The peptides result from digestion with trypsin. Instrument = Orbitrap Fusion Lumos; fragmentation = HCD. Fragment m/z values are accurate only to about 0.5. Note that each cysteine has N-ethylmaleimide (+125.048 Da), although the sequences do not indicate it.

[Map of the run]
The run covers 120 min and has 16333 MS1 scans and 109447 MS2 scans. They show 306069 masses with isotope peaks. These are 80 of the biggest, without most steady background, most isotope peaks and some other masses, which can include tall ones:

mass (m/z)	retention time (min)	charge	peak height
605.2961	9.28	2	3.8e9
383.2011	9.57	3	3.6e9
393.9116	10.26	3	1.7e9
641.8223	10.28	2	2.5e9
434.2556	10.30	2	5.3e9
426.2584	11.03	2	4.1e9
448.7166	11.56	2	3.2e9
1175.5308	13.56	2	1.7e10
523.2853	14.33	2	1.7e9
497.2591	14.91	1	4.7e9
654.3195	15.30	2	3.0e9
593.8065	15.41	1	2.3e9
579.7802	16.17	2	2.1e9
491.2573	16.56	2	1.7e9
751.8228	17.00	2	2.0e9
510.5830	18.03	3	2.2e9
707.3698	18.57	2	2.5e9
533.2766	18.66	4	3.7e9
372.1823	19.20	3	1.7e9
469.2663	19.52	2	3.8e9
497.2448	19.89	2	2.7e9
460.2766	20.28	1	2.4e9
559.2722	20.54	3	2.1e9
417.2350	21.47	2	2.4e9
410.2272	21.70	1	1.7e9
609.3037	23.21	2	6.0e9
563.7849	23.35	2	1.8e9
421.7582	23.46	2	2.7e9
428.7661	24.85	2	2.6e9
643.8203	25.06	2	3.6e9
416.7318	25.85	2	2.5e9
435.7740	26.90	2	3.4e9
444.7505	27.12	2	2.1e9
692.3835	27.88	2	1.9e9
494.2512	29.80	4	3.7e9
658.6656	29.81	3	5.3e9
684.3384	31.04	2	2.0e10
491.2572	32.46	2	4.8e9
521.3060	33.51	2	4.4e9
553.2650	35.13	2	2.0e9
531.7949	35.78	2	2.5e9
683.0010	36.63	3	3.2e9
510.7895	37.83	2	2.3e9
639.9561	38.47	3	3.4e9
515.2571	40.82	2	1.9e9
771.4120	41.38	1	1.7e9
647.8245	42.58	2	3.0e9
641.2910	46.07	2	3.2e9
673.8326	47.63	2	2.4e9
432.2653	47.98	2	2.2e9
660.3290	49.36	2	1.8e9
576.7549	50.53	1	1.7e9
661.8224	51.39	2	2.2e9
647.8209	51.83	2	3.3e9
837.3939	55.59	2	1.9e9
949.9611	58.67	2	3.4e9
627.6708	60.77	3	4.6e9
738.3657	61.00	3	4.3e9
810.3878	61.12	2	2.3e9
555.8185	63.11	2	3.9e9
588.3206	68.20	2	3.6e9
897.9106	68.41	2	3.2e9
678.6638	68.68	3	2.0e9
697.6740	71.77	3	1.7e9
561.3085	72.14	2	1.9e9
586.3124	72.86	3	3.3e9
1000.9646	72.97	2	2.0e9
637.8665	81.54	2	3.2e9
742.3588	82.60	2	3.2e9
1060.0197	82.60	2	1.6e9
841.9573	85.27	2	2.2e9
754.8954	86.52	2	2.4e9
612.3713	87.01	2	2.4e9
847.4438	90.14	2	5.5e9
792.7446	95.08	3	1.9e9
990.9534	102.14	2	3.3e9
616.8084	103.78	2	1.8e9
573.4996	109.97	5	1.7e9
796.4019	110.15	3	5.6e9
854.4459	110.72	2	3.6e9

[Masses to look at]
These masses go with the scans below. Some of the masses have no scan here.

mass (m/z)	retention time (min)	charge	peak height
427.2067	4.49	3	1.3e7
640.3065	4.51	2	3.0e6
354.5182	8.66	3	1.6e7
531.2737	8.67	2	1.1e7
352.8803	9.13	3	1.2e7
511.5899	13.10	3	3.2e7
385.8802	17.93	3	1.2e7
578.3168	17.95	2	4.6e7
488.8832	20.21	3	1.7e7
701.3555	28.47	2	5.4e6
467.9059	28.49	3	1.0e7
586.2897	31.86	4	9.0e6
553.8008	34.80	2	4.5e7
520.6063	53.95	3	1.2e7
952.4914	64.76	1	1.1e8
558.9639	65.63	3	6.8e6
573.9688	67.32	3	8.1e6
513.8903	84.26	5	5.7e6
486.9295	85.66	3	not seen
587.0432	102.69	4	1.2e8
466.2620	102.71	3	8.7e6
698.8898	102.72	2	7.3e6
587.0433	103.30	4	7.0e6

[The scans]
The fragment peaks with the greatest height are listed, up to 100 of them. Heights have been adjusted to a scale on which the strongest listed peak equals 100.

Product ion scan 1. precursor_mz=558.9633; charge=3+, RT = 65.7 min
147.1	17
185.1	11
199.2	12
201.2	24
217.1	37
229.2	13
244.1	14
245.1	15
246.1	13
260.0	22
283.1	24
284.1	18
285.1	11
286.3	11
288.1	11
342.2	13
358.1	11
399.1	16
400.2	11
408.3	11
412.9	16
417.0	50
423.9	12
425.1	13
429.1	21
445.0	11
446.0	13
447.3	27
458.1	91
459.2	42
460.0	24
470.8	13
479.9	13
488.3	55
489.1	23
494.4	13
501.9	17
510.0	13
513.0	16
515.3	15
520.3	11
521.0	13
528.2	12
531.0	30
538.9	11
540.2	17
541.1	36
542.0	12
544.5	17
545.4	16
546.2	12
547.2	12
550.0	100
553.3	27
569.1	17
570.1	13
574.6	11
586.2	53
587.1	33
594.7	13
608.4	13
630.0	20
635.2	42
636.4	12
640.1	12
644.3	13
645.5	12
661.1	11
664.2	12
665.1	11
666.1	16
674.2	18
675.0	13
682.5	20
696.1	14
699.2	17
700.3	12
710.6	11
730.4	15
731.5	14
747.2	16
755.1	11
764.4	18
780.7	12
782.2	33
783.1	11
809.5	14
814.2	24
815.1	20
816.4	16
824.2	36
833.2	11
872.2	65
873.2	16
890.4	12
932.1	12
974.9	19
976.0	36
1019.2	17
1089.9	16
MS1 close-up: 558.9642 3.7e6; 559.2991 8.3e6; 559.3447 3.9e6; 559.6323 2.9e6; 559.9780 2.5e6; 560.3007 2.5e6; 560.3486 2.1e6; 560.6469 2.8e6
Best candidate: FYQHNGIDLQGIIR at M+1 - very strong
Annotation: 288.1 y2 | 458.1 y4 | 488.3 b8(2+) | 550.0 y10(2+) | 586.2 y5 | 682.5 y12(2+) | 699.2 y6 | 747.2 b6 | 814.2 y7

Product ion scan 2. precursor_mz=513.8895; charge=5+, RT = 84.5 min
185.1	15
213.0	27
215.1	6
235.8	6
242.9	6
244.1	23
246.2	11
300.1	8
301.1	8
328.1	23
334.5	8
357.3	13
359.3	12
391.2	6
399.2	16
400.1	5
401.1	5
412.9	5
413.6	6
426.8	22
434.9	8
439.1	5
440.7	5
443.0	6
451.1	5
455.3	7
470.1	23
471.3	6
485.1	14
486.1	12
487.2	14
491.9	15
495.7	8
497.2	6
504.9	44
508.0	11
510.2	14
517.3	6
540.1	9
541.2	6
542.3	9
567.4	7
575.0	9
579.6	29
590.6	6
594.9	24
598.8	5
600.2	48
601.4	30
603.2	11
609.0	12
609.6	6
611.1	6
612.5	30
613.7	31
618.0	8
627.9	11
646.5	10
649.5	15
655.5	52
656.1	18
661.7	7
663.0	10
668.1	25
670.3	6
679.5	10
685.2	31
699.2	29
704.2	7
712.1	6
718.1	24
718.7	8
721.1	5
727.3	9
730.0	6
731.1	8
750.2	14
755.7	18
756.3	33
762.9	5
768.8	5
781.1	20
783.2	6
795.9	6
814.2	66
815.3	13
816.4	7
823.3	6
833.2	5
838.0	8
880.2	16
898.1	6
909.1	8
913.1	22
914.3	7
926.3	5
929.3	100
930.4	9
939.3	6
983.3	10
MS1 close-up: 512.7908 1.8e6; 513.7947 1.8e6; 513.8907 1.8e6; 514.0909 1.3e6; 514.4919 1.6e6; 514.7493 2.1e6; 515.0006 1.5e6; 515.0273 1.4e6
Best candidate: M(+15.99)LILNNTHSQLPTFLLTGIPGLR - very weak
Annotation: 487.2 b4 | 601.4 b5 | 612.5 y6 | 814.2 b14(2+) | 983.3 y18(2+)

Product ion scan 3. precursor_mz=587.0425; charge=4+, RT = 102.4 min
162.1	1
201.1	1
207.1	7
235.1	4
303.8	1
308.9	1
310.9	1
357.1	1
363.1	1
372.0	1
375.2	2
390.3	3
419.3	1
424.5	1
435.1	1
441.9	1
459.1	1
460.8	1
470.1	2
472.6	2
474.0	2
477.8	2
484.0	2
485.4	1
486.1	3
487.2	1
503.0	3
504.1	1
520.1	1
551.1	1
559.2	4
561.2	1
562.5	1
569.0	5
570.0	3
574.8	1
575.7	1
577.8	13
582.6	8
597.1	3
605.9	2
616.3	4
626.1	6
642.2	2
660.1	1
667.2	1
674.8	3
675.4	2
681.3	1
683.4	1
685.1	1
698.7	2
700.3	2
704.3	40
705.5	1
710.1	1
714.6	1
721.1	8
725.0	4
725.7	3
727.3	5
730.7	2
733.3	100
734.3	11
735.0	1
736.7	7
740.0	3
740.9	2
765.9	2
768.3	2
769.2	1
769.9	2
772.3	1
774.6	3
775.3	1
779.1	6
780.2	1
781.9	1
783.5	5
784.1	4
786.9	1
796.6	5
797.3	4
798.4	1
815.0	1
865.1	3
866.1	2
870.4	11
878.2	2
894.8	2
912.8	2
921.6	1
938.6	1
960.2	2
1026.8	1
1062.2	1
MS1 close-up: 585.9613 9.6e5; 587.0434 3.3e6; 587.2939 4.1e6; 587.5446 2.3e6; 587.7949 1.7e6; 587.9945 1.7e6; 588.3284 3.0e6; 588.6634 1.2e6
Best candidate: FSSFHFLNRFPSVYLQCK - very strong
Annotation: 207.1 a2 | 235.1 b2 | 375.2 y2 | 390.3 y5(2+) | 486.1 y3-17 | 487.2 y3-17 isotope | 503.0 y3 | 504.1 y3 isotope | 569.0 b9(2+) | 577.8 b14(3+) | 582.6 prec-18(4+) | 616.3 y4 | 704.3 y16(3+) | 733.3 y17(3+) | 779.1 y5 | 780.2 y5 isotope | 784.1 b13(2+) | 870.4 y13(2+)

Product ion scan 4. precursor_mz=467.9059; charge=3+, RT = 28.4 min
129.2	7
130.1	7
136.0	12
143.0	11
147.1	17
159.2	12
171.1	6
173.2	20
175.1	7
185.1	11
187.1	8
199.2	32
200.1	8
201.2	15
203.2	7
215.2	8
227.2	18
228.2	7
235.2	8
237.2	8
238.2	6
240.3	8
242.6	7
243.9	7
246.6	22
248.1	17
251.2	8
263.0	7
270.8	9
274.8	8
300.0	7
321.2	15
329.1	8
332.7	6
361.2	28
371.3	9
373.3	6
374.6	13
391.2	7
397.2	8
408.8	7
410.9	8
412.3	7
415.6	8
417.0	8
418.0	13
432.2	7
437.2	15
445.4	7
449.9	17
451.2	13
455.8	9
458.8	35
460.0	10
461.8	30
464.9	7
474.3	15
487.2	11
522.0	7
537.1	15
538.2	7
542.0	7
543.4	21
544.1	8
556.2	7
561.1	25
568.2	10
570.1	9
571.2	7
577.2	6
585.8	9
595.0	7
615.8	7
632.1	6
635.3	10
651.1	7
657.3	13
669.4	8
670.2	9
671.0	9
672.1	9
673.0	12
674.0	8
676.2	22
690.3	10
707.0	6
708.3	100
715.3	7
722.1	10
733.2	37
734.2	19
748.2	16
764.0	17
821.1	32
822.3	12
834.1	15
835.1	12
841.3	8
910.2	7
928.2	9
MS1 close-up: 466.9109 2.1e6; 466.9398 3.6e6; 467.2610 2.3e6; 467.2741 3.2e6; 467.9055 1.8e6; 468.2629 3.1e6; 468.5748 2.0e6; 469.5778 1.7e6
Best candidate: GEHLMTGDSIITK - very strong
Annotation: 147.1 y1 | 187.1 b2 | 248.1 y2 | 361.2 y3 | 418.0 y8(2+) | 437.2 b4 | 455.8 b9-18(2+) | 474.3 y4 | 561.1 y5 | 568.2 b5 | 669.4 b6 | 673.0 y12(2+) | 676.2 y6 | 708.3 b7-18 | 733.2 y7 | 734.2 y7 isotope | 841.3 b8

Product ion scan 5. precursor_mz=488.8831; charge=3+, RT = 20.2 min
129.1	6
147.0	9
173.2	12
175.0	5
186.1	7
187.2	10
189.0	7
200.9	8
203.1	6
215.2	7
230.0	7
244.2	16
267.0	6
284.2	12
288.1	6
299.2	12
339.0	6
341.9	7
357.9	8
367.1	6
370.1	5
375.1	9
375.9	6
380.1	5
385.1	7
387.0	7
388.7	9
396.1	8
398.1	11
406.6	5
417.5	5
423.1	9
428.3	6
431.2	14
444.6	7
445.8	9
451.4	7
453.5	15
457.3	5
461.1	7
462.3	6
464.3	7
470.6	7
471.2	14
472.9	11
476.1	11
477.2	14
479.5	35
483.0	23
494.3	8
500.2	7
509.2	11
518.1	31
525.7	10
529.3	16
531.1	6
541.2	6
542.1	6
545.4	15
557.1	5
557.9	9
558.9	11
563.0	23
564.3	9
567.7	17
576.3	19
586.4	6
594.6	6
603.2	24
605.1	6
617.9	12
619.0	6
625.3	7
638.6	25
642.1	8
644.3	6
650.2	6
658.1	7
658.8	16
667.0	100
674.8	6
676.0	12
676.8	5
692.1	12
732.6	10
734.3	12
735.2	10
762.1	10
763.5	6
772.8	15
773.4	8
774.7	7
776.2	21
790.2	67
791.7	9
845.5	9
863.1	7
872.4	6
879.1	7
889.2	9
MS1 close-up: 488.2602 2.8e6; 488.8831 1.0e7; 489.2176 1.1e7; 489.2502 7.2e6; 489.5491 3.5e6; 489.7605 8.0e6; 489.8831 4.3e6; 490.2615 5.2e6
Best candidate: MGADNSVNFMNHK - very strong
Annotation: 147.0 y1 | 189.0 b2 | 284.2 y2 | 375.1 b4 | 398.1 y3 | 483.0 prec-18(3+) | 529.3 y4 | 576.3 b6 | 603.2 y10(2+) | 638.6 y11(2+) | 667.0 y12(2+) | 790.2 y6 | 889.2 y7

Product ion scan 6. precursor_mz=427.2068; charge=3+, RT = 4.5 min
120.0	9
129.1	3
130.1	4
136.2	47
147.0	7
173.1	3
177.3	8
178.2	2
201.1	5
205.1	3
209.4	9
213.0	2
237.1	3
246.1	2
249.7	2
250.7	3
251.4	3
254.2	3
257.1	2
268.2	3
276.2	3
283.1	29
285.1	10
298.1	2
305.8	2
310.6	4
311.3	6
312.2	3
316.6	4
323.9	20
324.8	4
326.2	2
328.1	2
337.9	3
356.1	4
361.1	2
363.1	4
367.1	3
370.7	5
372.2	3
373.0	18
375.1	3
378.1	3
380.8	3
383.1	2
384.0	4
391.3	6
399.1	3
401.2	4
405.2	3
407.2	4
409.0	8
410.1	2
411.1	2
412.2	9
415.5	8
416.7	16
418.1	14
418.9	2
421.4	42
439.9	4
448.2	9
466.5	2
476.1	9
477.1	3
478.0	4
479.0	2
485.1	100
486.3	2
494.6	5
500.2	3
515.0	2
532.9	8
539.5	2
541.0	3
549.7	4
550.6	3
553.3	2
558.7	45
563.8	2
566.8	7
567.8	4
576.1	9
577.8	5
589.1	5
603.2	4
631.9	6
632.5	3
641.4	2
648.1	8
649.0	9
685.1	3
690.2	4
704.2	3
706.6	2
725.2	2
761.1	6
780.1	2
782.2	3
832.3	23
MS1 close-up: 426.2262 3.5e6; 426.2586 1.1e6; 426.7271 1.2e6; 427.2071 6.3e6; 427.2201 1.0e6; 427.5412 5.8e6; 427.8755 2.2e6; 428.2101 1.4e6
Best candidate: YFHAEVDRDK - very strong
Annotation: 120.0 imm(F) | 136.2 imm(Y) | 147.0 y1 | 209.4 y3(2+) | 283.1 a2 | 323.9 y8(3+) | 416.7 y7(2+) | 418.1 y3 | 418.9 y3 isotope | 421.4 prec-18(3+) | 448.2 b3 | 476.1 y8-18(2+) | 485.1 y8(2+) | 532.9 y4 | 558.7 y9(2+) | 648.1 b5 | 832.3 y7

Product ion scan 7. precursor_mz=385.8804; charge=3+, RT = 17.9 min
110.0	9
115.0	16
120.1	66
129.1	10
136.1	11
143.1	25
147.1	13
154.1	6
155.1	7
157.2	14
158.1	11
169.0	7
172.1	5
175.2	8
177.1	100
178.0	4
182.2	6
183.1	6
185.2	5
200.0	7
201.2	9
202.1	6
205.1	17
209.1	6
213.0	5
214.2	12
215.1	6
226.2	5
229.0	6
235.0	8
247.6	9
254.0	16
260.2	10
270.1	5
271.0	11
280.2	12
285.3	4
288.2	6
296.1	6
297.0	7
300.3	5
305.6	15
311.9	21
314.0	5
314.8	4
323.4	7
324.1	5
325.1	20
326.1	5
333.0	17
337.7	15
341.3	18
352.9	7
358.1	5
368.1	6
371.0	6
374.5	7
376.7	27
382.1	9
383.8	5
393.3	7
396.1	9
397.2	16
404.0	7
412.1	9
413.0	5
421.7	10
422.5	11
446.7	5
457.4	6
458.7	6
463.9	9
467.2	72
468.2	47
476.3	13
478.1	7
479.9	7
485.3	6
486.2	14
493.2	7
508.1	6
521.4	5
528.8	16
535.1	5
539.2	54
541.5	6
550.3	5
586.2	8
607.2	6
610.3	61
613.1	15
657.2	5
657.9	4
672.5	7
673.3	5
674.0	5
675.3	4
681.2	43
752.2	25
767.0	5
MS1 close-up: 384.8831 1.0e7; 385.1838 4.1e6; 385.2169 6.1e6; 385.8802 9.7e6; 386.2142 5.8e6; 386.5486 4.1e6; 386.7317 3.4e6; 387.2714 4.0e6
Best candidate: GFQAAAAAAHIK - very strong
Annotation: 110.0 imm(H) | 120.1 imm(F) | 147.1 y1 | 177.1 a2 | 205.1 b2 | 260.2 y2 | 305.6 y6(2+) | 333.0 b3 | 341.3 y7(2+) | 376.7 y8(2+) | 397.2 y3 | 404.0 b4 | 412.1 y9(2+) | 468.2 y4 | 476.3 y10(2+) | 539.2 y5 | 610.3 y6 | 681.2 y7

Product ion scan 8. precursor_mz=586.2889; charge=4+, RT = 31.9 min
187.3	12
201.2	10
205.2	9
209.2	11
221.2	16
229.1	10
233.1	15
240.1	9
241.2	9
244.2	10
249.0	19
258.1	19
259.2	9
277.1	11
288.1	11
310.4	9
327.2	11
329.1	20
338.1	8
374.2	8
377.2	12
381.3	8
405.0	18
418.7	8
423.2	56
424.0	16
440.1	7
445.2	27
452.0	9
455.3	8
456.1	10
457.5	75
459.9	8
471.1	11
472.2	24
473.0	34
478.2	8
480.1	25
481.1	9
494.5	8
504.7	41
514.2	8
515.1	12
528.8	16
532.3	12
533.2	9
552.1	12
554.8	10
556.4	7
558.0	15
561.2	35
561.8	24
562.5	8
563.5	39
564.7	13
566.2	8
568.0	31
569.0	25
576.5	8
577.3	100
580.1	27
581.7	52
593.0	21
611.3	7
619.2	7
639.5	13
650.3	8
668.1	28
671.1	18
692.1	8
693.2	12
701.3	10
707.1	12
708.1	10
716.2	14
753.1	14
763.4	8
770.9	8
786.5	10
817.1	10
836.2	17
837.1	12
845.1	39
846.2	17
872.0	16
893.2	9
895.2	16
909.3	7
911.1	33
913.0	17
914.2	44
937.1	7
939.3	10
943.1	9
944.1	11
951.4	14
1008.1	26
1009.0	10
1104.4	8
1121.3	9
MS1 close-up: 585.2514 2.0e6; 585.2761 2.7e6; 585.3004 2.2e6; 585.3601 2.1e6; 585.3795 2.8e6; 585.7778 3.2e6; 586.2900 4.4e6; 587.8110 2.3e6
Best candidate: ATHAVIGGEGNGGVIYPESHYGR at M+1 - very strong
Annotation: 418.7 b9(2+) | 423.2 y7(2+) | 480.1 b5 | 481.1 b5 isotope | 504.7 y8(2+) or b11(2+) | 561.2 b13(2+) | 593.0 b6 | 619.2 y5 | 707.1 b8 | 753.1 y14(2+) | 836.2 b9 | 837.1 b9 isotope | 845.1 y7 | 893.2 b10 | 1008.1 y8 | 1009.0 y8 isotope | 1121.3 y9 or b13

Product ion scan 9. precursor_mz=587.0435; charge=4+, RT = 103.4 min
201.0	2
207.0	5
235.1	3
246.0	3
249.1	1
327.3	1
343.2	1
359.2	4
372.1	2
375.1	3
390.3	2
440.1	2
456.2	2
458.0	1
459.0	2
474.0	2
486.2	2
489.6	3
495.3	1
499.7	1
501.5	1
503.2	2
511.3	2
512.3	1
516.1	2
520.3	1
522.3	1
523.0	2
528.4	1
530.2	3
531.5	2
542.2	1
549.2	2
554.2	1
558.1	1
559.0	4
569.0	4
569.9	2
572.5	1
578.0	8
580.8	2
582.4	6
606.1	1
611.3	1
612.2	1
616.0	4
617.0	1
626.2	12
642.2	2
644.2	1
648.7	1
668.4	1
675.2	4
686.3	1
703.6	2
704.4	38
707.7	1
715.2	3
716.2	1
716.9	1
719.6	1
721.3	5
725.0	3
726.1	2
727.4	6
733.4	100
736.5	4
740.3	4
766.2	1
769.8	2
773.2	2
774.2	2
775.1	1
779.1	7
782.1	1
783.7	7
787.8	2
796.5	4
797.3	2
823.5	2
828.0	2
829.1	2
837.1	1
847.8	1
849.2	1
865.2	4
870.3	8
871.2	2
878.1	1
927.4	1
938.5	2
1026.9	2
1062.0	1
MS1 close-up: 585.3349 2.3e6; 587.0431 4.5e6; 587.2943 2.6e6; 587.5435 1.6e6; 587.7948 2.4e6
Same precursor as scan 3. Recurring here: that scan's b9(2+), y2, y3, y13(2+), y16(3+) and y17(3+).
Best candidate: FSSFHFLNRFPSVYLQCK - very strong
Annotation: 207.0 a2 | 375.1 y2 | 503.2 y3 | 569.0 b9(2+) | 626.2 y14(3+) | 642.2 b10(2+) | 704.4 y16(3+) | 733.4 y17(3+) | 740.3 y11(2+) | 870.3 y13(2+)

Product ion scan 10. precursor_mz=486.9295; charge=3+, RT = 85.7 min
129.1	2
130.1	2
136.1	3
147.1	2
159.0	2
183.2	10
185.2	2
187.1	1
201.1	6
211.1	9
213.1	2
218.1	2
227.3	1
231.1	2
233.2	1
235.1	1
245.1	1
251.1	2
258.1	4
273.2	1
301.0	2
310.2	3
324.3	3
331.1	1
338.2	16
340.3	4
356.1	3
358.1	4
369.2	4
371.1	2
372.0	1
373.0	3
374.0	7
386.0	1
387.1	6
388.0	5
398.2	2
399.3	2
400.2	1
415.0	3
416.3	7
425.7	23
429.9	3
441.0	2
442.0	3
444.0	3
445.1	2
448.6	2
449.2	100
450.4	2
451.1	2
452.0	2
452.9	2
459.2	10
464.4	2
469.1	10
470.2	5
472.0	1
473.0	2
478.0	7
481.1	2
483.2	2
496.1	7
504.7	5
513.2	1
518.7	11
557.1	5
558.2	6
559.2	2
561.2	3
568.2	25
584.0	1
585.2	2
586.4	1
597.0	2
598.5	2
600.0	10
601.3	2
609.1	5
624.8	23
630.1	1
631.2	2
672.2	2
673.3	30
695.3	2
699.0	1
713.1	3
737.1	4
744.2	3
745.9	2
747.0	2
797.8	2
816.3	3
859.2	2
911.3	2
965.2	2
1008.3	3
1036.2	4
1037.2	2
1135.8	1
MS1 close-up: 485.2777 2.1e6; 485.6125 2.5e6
Best candidate: IPLVADIHFDYR - very strong
Annotation: 136.1 imm(Y) | 183.2 a2 | 211.1 b2 | 324.3 b3 | 338.2 y2 | 425.7 y6(2+) | 449.2 y11(3+) | 518.7 y8(2+) | 561.2 b10(2+) | 568.2 y9(2+) | 600.0 y4 | 624.8 y10(2+) | 673.3 y11(2+) | 737.1 y5

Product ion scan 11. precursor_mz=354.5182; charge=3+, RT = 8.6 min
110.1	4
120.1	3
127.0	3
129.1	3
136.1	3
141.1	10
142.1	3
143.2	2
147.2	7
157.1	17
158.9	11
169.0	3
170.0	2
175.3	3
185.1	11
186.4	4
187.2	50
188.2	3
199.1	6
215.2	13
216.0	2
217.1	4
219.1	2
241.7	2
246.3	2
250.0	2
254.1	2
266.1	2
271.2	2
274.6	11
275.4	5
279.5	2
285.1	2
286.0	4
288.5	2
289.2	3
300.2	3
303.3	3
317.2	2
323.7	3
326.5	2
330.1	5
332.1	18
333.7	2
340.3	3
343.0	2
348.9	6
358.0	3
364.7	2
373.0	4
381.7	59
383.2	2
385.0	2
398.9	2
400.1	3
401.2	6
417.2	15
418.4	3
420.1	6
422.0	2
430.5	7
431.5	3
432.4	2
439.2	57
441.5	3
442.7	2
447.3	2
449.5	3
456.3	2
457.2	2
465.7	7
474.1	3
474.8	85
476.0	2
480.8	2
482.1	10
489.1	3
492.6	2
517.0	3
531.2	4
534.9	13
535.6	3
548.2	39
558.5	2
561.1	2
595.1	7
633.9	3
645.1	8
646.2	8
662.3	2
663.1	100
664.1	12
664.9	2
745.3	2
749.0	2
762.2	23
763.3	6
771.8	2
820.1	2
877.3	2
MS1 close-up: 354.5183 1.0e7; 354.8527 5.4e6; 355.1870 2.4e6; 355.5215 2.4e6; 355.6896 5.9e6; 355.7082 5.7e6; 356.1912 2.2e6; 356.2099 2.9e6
Best candidate: LADVDMNRK - very strong
Annotation: 147.2 y1 | 157.1 a2 | 185.1 b2 | 274.6 y4(2+) | 300.2 b3 | 332.1 y5(2+) | 381.7 y6(2+) | 417.2 y3 | 418.4 y3 isotope | 439.2 y7(2+) | 474.8 y8(2+) | 548.2 y4 | 645.1 b6 | 663.1 y5 | 664.1 y5 isotope | 762.2 y6 | 763.3 y6 isotope | 877.3 y7

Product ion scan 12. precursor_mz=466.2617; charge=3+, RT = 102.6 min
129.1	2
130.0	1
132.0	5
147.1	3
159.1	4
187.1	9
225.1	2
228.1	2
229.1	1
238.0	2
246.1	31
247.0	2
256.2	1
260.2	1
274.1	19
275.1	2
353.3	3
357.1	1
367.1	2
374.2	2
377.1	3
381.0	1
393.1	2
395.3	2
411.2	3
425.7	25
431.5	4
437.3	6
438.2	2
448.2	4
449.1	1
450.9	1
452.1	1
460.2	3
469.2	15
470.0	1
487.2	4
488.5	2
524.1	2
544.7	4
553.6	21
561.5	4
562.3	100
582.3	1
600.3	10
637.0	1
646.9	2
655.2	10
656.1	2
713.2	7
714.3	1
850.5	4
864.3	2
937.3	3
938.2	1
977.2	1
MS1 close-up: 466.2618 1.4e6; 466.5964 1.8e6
Best candidate: SWWSHILLNLK - very strong
Annotation: 147.1 y1 | 159.1 imm(W) | 246.1 a2 | 274.1 b2 | 425.7 y7(2+) | 437.3 y10(3+) | 469.2 y8(2+) or y4-18 | 487.2 y4 | 553.6 y9-18(2+) or y9-17(2+) | 562.3 y9(2+) | 600.3 y5 | 655.2 y10(2+) | 713.2 y6 | 714.3 y6 isotope | 850.5 y7

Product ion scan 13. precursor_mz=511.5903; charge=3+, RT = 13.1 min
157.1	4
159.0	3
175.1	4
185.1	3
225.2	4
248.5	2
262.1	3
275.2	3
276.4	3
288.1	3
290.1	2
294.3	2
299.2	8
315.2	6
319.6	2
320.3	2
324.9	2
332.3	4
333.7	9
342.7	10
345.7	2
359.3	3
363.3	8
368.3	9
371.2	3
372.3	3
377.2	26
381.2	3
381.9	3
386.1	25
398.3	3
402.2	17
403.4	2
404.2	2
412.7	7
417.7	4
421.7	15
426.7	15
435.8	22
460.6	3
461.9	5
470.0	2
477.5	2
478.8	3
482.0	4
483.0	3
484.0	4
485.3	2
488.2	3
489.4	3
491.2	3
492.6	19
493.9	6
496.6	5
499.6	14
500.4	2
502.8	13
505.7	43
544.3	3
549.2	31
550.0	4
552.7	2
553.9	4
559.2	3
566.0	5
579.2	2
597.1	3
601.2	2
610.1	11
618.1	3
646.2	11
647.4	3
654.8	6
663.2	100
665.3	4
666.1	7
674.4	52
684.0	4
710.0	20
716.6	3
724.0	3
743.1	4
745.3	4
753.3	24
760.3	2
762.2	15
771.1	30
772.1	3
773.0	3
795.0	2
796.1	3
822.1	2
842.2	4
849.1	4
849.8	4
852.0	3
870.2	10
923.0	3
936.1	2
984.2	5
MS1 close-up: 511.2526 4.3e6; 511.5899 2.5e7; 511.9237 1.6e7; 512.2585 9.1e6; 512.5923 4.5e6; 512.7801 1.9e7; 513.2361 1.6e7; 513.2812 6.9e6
Best candidate: SHRDTSSVNFNIR - very strong
Annotation: 288.1 y2 | 333.7 b6-18(2+) | 342.7 b6(2+) | 377.2 b7-18(2+) | 386.1 b7(2+) | 402.2 y3 | 403.4 y3 isotope | 426.7 b8-18(2+) | 435.8 b8(2+) | 492.6 b9(2+) | 505.7 prec-18(3+) | 549.2 y4 | 550.0 y4 isotope | 597.1 b5 | 663.2 y5 | 753.3 b7-18 | 762.2 y6 | 771.1 b7 | 772.1 b7 isotope | 870.2 b8 | 984.2 b9

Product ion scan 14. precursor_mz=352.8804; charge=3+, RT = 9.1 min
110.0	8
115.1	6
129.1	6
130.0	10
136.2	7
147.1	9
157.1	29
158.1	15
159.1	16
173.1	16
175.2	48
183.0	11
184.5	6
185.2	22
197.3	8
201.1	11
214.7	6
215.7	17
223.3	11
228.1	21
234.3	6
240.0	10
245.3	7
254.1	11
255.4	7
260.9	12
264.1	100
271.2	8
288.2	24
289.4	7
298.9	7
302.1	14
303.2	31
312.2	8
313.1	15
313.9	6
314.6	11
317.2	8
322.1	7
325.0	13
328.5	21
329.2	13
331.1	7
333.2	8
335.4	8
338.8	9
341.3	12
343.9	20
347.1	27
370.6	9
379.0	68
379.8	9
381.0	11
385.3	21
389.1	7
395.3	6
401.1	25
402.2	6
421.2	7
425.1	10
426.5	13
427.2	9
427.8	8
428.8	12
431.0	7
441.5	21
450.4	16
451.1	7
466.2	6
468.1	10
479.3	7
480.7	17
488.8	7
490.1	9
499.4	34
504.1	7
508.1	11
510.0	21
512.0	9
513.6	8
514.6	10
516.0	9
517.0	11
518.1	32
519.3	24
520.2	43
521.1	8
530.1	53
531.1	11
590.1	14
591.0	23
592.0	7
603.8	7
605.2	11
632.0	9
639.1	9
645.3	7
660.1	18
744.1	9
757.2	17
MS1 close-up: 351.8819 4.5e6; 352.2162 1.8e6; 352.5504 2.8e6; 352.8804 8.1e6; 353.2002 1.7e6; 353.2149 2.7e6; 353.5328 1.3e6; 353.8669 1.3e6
Best candidate: RRVDELIR - very strong
Annotation: 129.1 a1 | 157.1 y1-18 or b2(2+) | 175.2 y1 | 264.1 b4(2+) | 288.2 y2 | 313.1 b2 | 328.5 b5(2+) | 385.3 b6(2+) | 401.1 y3 | 402.2 y3 isotope | 530.1 y4 | 531.1 y4 isotope | 645.3 y5

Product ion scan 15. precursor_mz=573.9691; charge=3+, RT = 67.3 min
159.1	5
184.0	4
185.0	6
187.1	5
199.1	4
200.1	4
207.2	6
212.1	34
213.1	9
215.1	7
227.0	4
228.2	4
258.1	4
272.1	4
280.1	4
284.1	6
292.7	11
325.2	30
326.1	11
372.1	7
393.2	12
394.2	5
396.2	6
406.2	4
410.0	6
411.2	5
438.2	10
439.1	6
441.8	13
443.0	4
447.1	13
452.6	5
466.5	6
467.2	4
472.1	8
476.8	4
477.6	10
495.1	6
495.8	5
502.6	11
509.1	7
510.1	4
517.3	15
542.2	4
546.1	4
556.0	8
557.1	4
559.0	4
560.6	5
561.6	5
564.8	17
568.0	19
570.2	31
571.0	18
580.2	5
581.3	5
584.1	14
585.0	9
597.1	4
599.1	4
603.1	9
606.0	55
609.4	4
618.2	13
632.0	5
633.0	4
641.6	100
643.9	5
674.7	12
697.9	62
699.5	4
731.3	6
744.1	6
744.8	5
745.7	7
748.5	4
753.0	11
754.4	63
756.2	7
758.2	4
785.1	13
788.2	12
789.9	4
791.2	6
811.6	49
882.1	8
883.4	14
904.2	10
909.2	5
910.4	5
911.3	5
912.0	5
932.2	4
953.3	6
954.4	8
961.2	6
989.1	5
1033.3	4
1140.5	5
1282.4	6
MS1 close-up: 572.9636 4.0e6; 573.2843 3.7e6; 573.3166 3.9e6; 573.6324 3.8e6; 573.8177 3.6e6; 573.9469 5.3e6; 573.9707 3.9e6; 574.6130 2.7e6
Best candidate: none found

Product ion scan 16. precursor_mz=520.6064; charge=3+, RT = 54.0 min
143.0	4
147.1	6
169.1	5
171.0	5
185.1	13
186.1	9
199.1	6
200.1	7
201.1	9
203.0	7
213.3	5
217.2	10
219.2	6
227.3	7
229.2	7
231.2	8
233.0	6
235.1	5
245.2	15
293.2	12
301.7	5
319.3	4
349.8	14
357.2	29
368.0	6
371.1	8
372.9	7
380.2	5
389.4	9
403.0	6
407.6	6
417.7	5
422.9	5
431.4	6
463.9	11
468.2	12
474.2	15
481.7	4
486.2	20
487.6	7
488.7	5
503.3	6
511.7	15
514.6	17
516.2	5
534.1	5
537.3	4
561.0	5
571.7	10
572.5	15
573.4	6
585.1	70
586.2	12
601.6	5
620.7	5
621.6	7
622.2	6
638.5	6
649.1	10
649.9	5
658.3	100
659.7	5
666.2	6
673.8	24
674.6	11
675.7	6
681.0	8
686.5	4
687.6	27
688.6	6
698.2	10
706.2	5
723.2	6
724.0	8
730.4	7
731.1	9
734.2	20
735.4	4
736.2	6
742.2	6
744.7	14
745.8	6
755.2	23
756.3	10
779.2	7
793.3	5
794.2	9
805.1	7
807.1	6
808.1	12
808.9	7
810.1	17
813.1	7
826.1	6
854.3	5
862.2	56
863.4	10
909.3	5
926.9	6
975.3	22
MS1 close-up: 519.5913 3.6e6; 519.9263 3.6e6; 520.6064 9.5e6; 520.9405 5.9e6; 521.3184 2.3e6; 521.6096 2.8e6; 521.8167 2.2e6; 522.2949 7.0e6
Best candidate: DEFRGEAGLVEPLK - very strong
Annotation: 147.1 y1 | 293.2 y5(2+) | 349.8 y6(2+) | 357.2 y3 | 468.2 y4-18 | 486.2 y4 | 514.6 prec-18(3+) | 585.1 y5 or y11(2+) | 658.3 y12(2+) | 698.2 y6 or b13-18(2+) | 734.2 b6 | 755.2 y7 | 756.3 y7 isotope | 805.1 b7 | 862.2 b8 | 863.4 b8 isotope | 975.3 b9

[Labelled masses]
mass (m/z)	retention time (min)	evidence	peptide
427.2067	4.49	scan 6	YFHAEVDRDK
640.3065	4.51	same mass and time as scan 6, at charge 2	YFHAEVDRDK
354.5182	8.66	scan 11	LADVDMNRK
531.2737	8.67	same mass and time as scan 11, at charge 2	LADVDMNRK
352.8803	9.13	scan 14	RRVDELIR
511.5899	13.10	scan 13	SHRDTSSVNFNIR
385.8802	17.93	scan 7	GFQAAAAAAHIK
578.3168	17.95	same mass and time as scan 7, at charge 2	GFQAAAAAAHIK
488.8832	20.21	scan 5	MGADNSVNFMNHK
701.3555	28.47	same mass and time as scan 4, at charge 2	GEHLMTGDSIITK
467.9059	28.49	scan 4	GEHLMTGDSIITK
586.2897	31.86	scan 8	ATHAVIGGEGNGGVIYPESHYGR at M+1
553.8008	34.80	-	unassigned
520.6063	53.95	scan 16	DEFRGEAGLVEPLK
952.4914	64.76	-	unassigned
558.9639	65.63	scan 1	FYQHNGIDLQGIIR at M+1
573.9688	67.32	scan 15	unassigned
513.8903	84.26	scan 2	M(+15.99)LILNNTHSQLPTFLLTGIPGLR (only a guess)
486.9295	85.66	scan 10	IPLVADIHFDYR
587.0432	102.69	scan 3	FSSFHFLNRFPSVYLQCK
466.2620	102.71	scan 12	SWWSHILLNLK
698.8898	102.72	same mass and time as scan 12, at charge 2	SWWSHILLNLK
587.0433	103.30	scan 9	FSSFHFLNRFPSVYLQCK